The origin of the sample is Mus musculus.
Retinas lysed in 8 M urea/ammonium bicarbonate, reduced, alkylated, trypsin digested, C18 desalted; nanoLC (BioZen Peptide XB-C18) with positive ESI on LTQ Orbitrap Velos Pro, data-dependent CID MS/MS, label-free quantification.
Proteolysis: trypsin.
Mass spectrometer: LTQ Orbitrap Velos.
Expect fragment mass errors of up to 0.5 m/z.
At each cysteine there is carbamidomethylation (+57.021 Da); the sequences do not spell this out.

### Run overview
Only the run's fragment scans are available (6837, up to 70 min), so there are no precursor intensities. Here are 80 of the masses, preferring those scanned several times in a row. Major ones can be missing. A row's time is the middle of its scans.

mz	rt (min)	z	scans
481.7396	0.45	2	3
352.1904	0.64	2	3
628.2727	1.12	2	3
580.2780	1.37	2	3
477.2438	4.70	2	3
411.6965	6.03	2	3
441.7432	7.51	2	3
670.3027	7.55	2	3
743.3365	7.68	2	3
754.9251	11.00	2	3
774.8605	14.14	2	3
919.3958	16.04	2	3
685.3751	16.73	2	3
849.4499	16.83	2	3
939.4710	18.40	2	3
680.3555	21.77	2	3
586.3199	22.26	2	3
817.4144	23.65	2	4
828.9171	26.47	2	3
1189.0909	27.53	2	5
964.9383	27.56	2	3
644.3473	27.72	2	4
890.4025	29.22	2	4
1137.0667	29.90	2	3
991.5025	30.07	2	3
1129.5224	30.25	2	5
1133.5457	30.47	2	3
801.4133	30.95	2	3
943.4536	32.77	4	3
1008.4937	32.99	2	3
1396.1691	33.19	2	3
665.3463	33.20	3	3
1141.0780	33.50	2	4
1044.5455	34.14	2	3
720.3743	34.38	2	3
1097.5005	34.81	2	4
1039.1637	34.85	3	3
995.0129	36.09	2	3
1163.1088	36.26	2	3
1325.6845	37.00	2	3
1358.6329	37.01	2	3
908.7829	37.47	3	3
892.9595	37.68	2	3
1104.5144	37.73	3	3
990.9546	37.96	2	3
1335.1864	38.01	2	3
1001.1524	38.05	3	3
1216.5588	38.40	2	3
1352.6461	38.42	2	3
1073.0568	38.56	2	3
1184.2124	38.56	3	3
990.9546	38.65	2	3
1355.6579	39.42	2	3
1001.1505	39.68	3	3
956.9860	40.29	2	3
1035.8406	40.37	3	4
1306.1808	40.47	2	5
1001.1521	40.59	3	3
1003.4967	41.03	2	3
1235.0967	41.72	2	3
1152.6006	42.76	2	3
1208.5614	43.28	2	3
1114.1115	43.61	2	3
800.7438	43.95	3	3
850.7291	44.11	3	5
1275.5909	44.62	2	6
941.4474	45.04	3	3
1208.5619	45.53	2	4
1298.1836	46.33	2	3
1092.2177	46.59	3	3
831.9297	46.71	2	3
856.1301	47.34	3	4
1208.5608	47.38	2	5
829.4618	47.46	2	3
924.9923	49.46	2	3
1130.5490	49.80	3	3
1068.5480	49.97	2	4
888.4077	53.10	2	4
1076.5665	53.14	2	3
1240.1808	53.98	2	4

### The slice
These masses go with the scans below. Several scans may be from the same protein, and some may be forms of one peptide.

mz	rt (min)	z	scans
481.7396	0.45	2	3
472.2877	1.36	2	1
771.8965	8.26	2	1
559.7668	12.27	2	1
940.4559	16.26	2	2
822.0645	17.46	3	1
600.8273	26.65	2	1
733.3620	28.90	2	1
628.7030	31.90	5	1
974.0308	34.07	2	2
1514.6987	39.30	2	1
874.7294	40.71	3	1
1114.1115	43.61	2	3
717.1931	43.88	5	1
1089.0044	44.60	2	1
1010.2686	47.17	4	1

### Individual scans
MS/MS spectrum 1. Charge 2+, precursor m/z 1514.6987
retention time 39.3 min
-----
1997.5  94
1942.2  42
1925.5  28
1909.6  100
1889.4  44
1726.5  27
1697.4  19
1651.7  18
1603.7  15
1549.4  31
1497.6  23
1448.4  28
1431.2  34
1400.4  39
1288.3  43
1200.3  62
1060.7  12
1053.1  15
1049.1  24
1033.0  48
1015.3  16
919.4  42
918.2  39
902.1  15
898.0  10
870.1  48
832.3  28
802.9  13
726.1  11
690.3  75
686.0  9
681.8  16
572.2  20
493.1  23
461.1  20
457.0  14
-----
Explained peaks: 690.3 is y6, 802.9 is y7, 832.3 is b7, 918.2 is y8, 1015.3 is b9-NH3, 1049.1 is y19(2+), 1288.3 is y11, 1448.4 is y12, 1549.4 is y13, 1909.6 is y17
Suggested sequence: FLDDNNIVTSSGDTTCALWDIETGQQK [90%]

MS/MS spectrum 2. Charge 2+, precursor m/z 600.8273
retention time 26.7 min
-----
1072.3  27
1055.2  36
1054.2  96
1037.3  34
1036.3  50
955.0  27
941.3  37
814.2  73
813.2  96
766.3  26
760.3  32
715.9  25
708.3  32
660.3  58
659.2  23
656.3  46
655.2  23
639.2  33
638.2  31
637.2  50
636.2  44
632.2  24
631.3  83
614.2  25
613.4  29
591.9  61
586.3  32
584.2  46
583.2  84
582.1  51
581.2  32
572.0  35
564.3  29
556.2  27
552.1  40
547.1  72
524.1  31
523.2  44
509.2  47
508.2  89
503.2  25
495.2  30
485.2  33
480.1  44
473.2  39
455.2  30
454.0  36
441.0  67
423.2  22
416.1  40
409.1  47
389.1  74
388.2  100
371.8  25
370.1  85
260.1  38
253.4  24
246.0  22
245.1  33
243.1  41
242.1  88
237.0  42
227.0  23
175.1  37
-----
Explained peaks: -
Suggested sequence: no peptide assigned

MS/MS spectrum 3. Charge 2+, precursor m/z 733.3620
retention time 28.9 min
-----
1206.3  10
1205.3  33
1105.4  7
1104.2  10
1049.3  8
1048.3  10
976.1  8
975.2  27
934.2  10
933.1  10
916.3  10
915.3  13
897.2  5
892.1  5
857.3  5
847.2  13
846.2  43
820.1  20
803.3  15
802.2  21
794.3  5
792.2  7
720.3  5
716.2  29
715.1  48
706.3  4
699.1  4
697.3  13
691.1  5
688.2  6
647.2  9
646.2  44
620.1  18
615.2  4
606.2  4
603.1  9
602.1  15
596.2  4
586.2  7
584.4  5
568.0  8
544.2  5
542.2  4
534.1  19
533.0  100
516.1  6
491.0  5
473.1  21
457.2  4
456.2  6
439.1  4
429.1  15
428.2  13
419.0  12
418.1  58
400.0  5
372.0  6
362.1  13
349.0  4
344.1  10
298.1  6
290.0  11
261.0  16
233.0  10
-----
Explained peaks: 233.0 is a2, 261.0 is b2, 290.0 is y2, 344.1 is b3-H2O, 362.1 is b3, 400.0 is y3-H2O, 418.1 is y3, 419.0 is y3 M+1, 473.1 is b4-H2O, 491.0 is b4, 516.1 is y4-NH3, 533.0 is y4, 534.1 is y4 M+1, 602.1 is b5-H2O, 620.1 is b5, 646.2 is y5, 647.2 is y5 M+1, 715.1 is b6-H2O, 716.2 is b6-H2O M+1, 792.2 is a7, 802.2 is b7-H2O, 820.1 is b7, 846.2 is y7, 847.2 is y7 M+1, 915.3 is b8-H2O, 933.1 is b8, 975.2 is y8, 976.1 is y8 M+1, 1048.3 is b9, 1049.3 is b9 M+1, 1104.2 is y9, 1105.4 is y9 M+1, 1205.3 is y10, 1206.3 is y10 M+1
Suggested sequence: FLTEELSLDQDR [99%]

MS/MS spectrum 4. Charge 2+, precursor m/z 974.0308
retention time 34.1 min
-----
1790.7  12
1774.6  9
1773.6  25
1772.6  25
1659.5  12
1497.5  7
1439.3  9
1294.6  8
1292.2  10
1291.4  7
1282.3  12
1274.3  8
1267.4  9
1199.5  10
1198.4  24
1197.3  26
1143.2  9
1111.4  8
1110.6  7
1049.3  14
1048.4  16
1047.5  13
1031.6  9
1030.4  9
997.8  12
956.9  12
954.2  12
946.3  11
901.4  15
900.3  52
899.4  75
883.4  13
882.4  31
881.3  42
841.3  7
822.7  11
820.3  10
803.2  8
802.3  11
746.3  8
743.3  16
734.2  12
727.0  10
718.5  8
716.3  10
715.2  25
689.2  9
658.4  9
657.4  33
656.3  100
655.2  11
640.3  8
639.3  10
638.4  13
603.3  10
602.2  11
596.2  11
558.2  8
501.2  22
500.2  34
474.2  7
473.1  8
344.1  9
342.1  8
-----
Relative to scan 3, this peptide measures about 481.34 Da heavier. Shared peaks include scan 3's b7 and b9. Moved by the same mass: scan 3's y3 to 899.4 (y7 here).
Explained peaks: 344.1 is b3-H2O, 473.1 is b4-H2O, 500.2 is y4, 602.2 is b5-H2O, 638.4 is y5-H2O, 655.2 is y11-H2O(2+), 656.3 is y5, 657.4 is y5 M+1, 715.2 is b6-H2O, 716.3 is b6-H2O M+1, 802.3 is b7-H2O, 820.3 is b7, 899.4 is y7, 900.3 is y7 M+1, 1030.4 is b9-H2O, 1048.4 is b9, 1110.6 is y9-NH3, 1291.4 is b11
Suggested sequence: FLTEELSLDQDRIVIR [90%]

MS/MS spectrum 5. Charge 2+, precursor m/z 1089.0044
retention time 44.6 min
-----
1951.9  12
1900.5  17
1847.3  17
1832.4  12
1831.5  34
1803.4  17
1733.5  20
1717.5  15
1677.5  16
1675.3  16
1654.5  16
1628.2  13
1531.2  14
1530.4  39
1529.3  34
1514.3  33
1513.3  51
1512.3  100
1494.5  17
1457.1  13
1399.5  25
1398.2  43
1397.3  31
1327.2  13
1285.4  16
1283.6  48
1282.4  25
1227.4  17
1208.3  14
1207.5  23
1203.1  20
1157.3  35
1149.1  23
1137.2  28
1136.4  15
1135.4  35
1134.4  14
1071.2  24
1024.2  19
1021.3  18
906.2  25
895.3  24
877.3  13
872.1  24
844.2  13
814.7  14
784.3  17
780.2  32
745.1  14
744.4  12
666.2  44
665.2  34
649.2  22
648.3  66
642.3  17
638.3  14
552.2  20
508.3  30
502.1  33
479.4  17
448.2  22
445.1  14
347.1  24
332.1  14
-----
Explained peaks: 347.1 is y3, 445.1 is b4, 502.1 is b5, 648.3 is y5, 649.2 is y5 M+1, 665.2 is b6, 780.2 is b7, 844.2 is y7-NH3, 877.3 is b8-H2O, 895.3 is b8, 1021.3 is y8, 1024.2 is b9-H2O, 1135.4 is y9, 1136.4 is y9 M+1, 1282.4 is y10, 1397.3 is y11, 1494.5 is y12-H2O, 1512.3 is y12, 1513.3 is y12 M+1, 1529.3 is b13, 1530.4 is b13 M+1, 1675.3 is y13, 1803.4 is y15, 1900.5 is b16-NH3
Suggested sequence: LLFAGYDDFNCNVWDSLK [99%]

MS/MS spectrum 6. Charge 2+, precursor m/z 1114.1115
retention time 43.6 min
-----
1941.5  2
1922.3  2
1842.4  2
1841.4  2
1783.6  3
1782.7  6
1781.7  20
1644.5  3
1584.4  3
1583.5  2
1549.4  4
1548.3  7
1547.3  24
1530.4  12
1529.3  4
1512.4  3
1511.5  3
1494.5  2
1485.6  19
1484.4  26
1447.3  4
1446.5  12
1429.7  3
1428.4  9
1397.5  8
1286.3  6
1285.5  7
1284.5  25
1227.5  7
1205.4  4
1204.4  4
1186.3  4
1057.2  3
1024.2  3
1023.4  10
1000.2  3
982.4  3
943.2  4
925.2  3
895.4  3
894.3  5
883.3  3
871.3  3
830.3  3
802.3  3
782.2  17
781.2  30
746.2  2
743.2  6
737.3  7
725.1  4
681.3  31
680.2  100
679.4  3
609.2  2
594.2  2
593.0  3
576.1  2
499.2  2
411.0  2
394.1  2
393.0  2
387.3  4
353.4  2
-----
Explained peaks: 387.3 is y3, 680.2 is y6, 681.3 is y6 M+1, 725.1 is b7-H2O, 743.2 is b7, 781.2 is y7, 782.2 is y7 M+1, 802.3 is a8, 830.3 is b8, 894.3 is y8, 895.4 is y8 M+1, 925.2 is b9-H2O, 943.2 is b9, 982.4 is b10-H2O, 1000.2 is b10, 1023.4 is y9, 1024.2 is y9 M+1, 1057.2 is b11, 1186.3 is b12-H2O, 1204.4 is b12, 1205.4 is b12 M+1, 1227.5 is y11, 1284.5 is y12, 1285.5 is y12 M+1, 1397.5 is y13, 1428.4 is b14-H2O, 1446.5 is b14, 1447.3 is b14 M+1, 1484.4 is y14, 1485.6 is y14 M+1, 1530.4 is b15-NH3, 1547.3 is b15, 1548.3 is b15 M+1, 1583.5 is y15, 1644.5 is b16, 1781.7 is y17, 1782.7 is y17 M+1
Suggested sequence: MSVQPTVSLGGFEITPPVVLR [99%]

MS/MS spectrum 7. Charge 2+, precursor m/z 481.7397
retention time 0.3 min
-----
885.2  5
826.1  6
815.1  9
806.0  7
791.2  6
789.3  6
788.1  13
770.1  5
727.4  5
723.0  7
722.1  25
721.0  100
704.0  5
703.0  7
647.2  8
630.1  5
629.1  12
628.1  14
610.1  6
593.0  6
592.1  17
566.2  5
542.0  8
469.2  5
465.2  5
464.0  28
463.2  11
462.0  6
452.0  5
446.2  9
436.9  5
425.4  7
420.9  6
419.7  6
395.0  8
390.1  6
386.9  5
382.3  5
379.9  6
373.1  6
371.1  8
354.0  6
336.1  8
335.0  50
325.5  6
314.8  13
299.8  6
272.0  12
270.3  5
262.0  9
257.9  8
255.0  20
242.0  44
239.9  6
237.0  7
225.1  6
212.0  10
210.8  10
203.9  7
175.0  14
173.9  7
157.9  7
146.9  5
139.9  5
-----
Explained peaks: 157.9 is y1-NH3, 175.0 is y1, 225.1 is b2-NH3, 242.0 is b2, 335.0 is y2, 354.0 is b3-NH3, 371.1 is b3, 464.0 is y3, 465.2 is y3 M+1, 592.1 is y4, 593.0 is y4 M+1, 610.1 is b5-H2O, 628.1 is b5, 703.0 is y5-H2O, 721.0 is y5, 722.1 is y5 M+1, 788.1 is b6
Suggested sequence: LKEQECR [85%]

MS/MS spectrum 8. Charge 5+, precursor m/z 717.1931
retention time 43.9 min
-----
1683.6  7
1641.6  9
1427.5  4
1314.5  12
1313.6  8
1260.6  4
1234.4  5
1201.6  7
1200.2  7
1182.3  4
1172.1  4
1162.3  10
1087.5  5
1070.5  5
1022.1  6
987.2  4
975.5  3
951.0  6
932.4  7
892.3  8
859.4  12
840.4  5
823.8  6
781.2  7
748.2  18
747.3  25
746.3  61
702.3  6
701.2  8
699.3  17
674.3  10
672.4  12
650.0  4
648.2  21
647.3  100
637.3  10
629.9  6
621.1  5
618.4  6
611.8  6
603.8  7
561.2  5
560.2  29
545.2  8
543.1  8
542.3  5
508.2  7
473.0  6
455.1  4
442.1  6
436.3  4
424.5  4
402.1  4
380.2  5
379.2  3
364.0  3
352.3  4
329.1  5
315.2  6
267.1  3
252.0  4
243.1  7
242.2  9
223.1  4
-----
Explained peaks: -
Suggested sequence: no confident match

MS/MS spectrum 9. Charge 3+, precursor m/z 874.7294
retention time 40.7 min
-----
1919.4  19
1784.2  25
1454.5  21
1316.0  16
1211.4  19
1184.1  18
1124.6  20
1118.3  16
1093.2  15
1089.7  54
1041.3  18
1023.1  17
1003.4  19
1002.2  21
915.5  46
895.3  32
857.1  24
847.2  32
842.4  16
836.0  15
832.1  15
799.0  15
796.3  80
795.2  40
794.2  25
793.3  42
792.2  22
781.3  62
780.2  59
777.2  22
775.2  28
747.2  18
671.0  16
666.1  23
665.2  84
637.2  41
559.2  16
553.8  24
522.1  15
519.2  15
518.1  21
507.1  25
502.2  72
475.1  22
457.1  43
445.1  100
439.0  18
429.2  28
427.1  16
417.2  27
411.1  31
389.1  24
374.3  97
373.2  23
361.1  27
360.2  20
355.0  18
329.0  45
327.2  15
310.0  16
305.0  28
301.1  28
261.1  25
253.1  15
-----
Relative to scan 5, this peptide measures about 445.17 Da heavier. Recurring here: that scan's b4, b5, b6, b7 and b8. Moved by the same mass: scan 5's y3 to 792.2 (y6 here), y5 to 1093.2 (y8 here).
Explained peaks: 374.3 is b3, 417.2 is a4, 427.1 is b4-H2O, 445.1 is b4, 502.2 is b5, 637.2 is a6, 665.2 is b6, 666.1 is b6 M+1, 775.2 is y6-NH3, 780.2 is b7, 792.2 is y6, 895.3 is b8, 915.5 is b15(2+), 1089.7 is y17(2+), 1093.2 is y8
Suggested sequence: LLFAGYDDFNCNVWDSLKCER [90%]

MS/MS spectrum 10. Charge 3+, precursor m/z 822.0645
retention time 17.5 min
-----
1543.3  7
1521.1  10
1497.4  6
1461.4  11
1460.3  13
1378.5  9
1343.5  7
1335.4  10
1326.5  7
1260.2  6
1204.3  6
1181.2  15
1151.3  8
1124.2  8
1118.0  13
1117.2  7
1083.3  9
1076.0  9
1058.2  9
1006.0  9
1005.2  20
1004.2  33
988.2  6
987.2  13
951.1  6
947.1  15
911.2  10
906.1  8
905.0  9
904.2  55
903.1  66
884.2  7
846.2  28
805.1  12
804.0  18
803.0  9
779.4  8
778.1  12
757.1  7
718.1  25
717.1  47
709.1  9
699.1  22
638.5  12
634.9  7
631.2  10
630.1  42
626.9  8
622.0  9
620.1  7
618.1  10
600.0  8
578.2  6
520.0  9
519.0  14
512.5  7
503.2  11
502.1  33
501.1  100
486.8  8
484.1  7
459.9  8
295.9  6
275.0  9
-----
Explained peaks: 484.1 is y4-NH3, 501.1 is y4, 502.1 is y4 M+1, 630.1 is y5, 631.2 is y5 M+1, 699.1 is b7-NH3 or y6-H2O, 717.1 is y6, 718.1 is y6 M+1, 846.2 is y7, 903.1 is y8, 987.2 is y9-NH3, 988.2 is y9-NH3 M+1, 1004.2 is y9, 1005.2 is y9 M+1, 1058.2 is b10, 1204.3 is y11
Suggested sequence: IISANGCKVDNSSLTGESEPQTR at M+1 [90%]

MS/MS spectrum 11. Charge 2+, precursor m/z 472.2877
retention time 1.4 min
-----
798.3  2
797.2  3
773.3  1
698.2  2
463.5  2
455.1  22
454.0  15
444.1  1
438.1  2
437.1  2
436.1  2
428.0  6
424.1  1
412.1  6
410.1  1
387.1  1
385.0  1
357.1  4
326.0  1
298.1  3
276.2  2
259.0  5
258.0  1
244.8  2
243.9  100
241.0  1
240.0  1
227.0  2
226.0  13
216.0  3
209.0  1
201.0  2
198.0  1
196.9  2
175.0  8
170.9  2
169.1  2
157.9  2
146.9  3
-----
Explained peaks: 146.9 is y1, 216.0 is a2, 226.0 is b2-H2O or y2-H2O, 243.9 is b2 or y2, 357.1 is b3, 797.2 is b7
Suggested sequence: RSITKNPK [20%]; alternatively RSLTKNPK [20%]; alternatively SLNLRNVK [5%]

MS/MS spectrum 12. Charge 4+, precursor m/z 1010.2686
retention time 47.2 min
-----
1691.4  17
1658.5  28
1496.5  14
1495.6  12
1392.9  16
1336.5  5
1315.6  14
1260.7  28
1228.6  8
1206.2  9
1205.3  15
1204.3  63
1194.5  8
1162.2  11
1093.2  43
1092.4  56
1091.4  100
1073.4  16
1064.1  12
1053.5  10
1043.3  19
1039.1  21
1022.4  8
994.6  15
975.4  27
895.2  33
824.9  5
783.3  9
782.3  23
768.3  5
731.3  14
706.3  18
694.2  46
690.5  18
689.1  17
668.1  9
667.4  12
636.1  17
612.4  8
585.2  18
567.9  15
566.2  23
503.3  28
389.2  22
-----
Explained peaks: 566.2 is y4, 689.1 is b7, 782.3 is y6, 783.3 is y6 M+1, 895.2 is y7, 1073.4 is y9-H2O, 1091.4 is y9, 1092.4 is y9 M+1, 1204.3 is y10, 1205.3 is y10 M+1, 1315.6 is y11-NH3, 1336.5 is a13, 1495.6 is y12, 1496.5 is y12 M+1
Suggested sequence: KGEAVGFYSVKPTGSLCASFLTQNYQLPVLDTMFIR [90%]

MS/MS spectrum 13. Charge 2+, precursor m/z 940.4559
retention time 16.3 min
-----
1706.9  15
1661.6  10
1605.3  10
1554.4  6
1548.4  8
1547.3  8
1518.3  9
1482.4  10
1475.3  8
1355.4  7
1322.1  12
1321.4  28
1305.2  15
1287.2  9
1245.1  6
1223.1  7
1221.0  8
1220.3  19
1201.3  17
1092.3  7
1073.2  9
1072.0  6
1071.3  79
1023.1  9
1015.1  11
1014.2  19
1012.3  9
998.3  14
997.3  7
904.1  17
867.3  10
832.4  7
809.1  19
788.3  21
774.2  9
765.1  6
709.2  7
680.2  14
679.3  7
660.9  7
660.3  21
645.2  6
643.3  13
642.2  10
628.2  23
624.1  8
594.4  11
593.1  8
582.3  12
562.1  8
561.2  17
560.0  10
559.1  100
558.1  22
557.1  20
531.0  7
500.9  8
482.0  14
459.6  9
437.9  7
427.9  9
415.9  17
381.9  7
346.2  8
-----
Explained peaks: 346.2 is y3-NH3, 559.1 is y5, 560.0 is y5 M+1, 593.1 is b6, 642.2 is y6-H2O, 643.3 is y6-NH3, 660.3 is y6, 680.2 is b7, 774.2 is y15(2+), 788.3 is y7, 809.1 is b8, 997.3 is y9-NH3, 1014.2 is y9, 1015.1 is y9 M+1, 1071.3 is y10, 1092.3 is b11, 1220.3 is b12, 1321.4 is b13
Suggested sequence: DAFASTSEGPEKTPVSTR [99%]

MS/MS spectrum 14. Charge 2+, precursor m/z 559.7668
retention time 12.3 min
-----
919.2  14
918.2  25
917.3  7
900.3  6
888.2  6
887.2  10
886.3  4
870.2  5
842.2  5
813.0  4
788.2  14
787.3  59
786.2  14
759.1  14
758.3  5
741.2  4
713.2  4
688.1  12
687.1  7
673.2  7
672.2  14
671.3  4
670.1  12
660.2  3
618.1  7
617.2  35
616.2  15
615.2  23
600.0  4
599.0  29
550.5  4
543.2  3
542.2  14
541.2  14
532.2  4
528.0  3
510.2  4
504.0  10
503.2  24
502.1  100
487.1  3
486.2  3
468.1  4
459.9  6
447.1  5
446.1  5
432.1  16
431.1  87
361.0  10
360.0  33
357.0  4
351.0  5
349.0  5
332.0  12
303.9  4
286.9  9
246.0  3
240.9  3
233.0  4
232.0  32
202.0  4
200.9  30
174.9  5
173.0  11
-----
Explained peaks: 174.9 is y1, 246.0 is y2, 431.1 is y4 or b4, 486.2 is y10(2+), 502.1 is y5, 503.2 is y5 M+1, 542.2 is y6-NH3 or b5-H2O, 599.0 is b6-H2O, 600.0 is b6-H2O M+1, 617.2 is b6, 618.1 is b6 M+1, 670.1 is b7-H2O or y7-H2O, 688.1 is b7 or y7
Suggested sequence: M[+15.9949]PGEEGAGKAR [95%]

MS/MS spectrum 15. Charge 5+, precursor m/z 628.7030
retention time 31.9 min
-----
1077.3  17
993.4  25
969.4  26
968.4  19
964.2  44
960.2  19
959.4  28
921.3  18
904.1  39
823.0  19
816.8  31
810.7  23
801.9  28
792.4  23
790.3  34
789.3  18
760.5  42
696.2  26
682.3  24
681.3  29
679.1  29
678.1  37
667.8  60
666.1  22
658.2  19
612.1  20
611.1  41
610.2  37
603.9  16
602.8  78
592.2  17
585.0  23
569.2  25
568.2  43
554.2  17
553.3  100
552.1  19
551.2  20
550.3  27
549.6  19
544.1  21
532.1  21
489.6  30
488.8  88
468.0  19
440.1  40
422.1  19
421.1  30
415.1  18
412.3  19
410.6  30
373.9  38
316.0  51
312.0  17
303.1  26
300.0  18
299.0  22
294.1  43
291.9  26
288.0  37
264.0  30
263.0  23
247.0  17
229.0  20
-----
Explained peaks: 291.9 is b2, 303.1 is y2, 440.1 is y3, 488.8 is y8(2+), 550.3 is b4-H2O, 553.3 is y9(2+), 568.2 is b4, 696.2 is b5, 760.5 is y12(2+), 816.8 is y13(2+), 904.1 is b14(2+), 959.4 is y8-NH3 or b15-H2O(2+), 968.4 is b15(2+)
Suggested sequence: QYFEKYPGDHELLWEVEGVGHWHQR [99%]

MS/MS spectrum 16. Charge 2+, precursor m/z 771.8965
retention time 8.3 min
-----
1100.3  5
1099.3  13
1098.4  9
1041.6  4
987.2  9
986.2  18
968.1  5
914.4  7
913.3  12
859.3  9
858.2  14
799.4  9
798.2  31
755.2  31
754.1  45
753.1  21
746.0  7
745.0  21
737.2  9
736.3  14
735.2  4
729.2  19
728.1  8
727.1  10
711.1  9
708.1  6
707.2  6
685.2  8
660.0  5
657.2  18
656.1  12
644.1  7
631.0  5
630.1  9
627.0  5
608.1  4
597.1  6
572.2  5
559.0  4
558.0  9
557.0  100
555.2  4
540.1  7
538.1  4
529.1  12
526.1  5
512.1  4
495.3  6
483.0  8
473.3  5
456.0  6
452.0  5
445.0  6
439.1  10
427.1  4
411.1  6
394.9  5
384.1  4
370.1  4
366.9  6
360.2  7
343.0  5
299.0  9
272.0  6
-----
Explained peaks: 272.0 is y2, 427.1 is b4-H2O, 445.0 is b4, 540.1 is y5-NH3, 557.0 is y5, 558.0 is y5 M+1, 630.1 is b6, 631.0 is b6 M+1, 685.2 is y6, 727.1 is b7-H2O, 745.0 is b7, 746.0 is b7 M+1, 798.2 is y7, 799.4 is y7 M+1, 858.2 is b8, 859.3 is b8 M+1, 913.3 is y8, 914.4 is y8 M+1, 986.2 is b9, 987.2 is b9 M+1, 1098.4 is y10
Suggested sequence: SNQN[+0.9840]GKDLKPSTPR [80%]; alternatively SN[+0.9840]QNGKDLKPSTPR [10%]
Same sequence; the site is what is uncertain.

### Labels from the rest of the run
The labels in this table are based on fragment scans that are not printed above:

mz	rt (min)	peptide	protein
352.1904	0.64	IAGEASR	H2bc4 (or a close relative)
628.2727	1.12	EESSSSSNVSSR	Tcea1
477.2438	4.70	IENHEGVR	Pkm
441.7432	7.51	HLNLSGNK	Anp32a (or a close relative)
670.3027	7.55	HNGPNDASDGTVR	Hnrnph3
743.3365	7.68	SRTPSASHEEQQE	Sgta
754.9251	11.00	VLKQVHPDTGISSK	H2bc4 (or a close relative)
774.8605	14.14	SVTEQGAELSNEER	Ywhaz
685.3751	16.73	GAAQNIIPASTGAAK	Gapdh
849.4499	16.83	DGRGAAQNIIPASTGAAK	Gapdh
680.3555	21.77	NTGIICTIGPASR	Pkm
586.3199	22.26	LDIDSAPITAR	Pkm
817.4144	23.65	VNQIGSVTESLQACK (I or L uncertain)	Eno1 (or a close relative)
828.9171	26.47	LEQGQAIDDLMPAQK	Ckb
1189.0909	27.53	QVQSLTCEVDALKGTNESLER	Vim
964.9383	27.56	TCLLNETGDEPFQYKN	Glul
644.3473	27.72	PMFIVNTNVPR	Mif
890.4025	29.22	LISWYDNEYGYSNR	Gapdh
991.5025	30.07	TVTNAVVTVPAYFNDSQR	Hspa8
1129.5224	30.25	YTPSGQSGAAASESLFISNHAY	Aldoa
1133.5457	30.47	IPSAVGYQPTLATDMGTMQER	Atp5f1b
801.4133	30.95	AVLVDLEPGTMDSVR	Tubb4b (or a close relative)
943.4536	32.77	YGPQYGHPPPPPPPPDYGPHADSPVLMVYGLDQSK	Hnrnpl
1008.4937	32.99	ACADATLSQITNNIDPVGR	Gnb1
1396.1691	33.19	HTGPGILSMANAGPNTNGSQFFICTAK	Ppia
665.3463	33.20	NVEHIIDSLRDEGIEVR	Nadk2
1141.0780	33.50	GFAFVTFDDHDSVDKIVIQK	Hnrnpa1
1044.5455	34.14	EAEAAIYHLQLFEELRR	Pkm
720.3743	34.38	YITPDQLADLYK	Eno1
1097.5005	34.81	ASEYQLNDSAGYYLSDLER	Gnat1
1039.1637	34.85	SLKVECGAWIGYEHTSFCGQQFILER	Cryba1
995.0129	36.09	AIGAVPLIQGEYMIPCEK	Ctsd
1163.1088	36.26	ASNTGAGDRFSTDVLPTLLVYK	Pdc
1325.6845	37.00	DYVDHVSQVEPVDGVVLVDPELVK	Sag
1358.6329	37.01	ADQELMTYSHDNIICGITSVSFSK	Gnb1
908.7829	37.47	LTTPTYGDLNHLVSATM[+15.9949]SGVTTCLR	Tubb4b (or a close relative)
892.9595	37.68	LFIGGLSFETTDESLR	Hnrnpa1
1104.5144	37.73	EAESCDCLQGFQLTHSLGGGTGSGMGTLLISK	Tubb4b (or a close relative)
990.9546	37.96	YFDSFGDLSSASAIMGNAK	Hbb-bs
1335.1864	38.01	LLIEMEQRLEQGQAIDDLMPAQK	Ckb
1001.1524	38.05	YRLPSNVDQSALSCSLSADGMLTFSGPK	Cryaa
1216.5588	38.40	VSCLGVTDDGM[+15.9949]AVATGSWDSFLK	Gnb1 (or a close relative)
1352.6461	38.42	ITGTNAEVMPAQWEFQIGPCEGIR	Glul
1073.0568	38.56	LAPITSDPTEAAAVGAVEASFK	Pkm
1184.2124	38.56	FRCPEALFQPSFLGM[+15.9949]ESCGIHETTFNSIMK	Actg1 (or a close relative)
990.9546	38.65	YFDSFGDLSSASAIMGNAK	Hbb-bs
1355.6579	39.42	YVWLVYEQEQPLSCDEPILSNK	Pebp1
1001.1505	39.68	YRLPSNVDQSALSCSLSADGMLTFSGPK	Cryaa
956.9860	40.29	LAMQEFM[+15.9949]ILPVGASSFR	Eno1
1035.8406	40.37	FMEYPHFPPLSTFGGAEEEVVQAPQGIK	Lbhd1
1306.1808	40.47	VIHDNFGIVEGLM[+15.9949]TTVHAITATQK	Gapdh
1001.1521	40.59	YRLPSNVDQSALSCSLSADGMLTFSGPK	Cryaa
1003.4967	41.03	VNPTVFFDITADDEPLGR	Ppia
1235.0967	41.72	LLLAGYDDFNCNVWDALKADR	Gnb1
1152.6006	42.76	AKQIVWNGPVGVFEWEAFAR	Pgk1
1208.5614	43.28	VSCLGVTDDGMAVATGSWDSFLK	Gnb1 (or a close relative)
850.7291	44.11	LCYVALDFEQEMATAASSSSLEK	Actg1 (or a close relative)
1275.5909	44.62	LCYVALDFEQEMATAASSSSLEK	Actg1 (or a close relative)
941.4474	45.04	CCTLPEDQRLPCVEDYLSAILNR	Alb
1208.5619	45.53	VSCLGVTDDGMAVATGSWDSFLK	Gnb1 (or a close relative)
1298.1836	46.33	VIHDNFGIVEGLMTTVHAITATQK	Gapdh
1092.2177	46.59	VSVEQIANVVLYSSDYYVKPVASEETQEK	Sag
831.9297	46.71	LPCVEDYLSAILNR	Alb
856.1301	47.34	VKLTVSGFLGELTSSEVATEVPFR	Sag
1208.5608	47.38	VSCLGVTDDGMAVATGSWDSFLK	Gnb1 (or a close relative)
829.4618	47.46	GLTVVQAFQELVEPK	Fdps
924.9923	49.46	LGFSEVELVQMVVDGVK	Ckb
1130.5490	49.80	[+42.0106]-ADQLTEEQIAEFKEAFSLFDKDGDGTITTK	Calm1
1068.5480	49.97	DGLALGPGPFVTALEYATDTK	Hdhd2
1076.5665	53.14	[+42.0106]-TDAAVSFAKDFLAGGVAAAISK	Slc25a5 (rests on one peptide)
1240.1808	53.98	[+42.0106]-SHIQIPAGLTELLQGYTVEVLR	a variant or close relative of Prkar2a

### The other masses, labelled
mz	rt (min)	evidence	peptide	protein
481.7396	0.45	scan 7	LKEQECR	Atp6v0d1
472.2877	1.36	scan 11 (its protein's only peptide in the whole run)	RSITKNPK (only a guess)	Arap2, if the peptide is right (rests on one peptide)
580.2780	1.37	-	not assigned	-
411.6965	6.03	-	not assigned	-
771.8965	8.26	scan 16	SNQN[+0.9840]GKDLKPSTPR (site uncertain)	Npm1
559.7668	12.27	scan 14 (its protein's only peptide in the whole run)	M[+15.9949]PGEEGAGKAR	Pnma6e (rests on one peptide)
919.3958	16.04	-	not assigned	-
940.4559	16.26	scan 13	DAFASTSEGPEKTPVSTR	Fam169a
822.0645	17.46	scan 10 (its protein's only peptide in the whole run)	IISANGCKVDNSSLTGESEPQTR at M+1	Atp1a1 (rests on one peptide)
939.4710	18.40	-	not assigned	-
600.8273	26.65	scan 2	not assigned	-
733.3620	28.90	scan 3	FLTEELSLDQDR	Ddt
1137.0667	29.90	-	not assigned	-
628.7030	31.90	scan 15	QYFEKYPGDHELLWEVEGVGHWHQR	Fam169a
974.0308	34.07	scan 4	FLTEELSLDQDRIVIR	Ddt
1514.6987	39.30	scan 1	FLDDNNIVTSSGDTTCALWDIETGQQK	Gnb3
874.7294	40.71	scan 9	LLFAGYDDFNCNVWDSLKCER	Gnb3
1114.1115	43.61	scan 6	MSVQPTVSLGGFEITPPVVLR	Npm1
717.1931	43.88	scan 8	not assigned	-
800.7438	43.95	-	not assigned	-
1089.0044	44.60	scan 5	LLFAGYDDFNCNVWDSLK	Gnb3
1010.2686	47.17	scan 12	KGEAVGFYSVKPTGSLCASFLTQNYQLPVLDTMFIR	Fam169a
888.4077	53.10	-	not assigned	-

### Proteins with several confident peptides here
- Scans 1, 5 and 9: 3 peptides of Guanine nucleotide-binding protein G(I)/G(S)/G(T) subunit beta-3 (Gnb3, Q61011). These scans cover residues 151-177 and 284-304 of its 340 residues.
- Scans 3 and 4: 2 peptides of D-dopachrome decarboxylase (Ddt, O35215). These scans cover residues 84-99 of its 118 residues.
- Scans 6 and 16: 2 peptides of Nucleophosmin (Npm1, Q61937). These scans cover residues 81-101 and 206-219 of its 292 residues.
- Scans 12, 13 and 15: 3 peptides of Soluble lamin-associated protein of 75 kDa (Fam169a, Q5XG69). These scans cover residues 151-186, 227-251 and 308-325 of its 665 residues.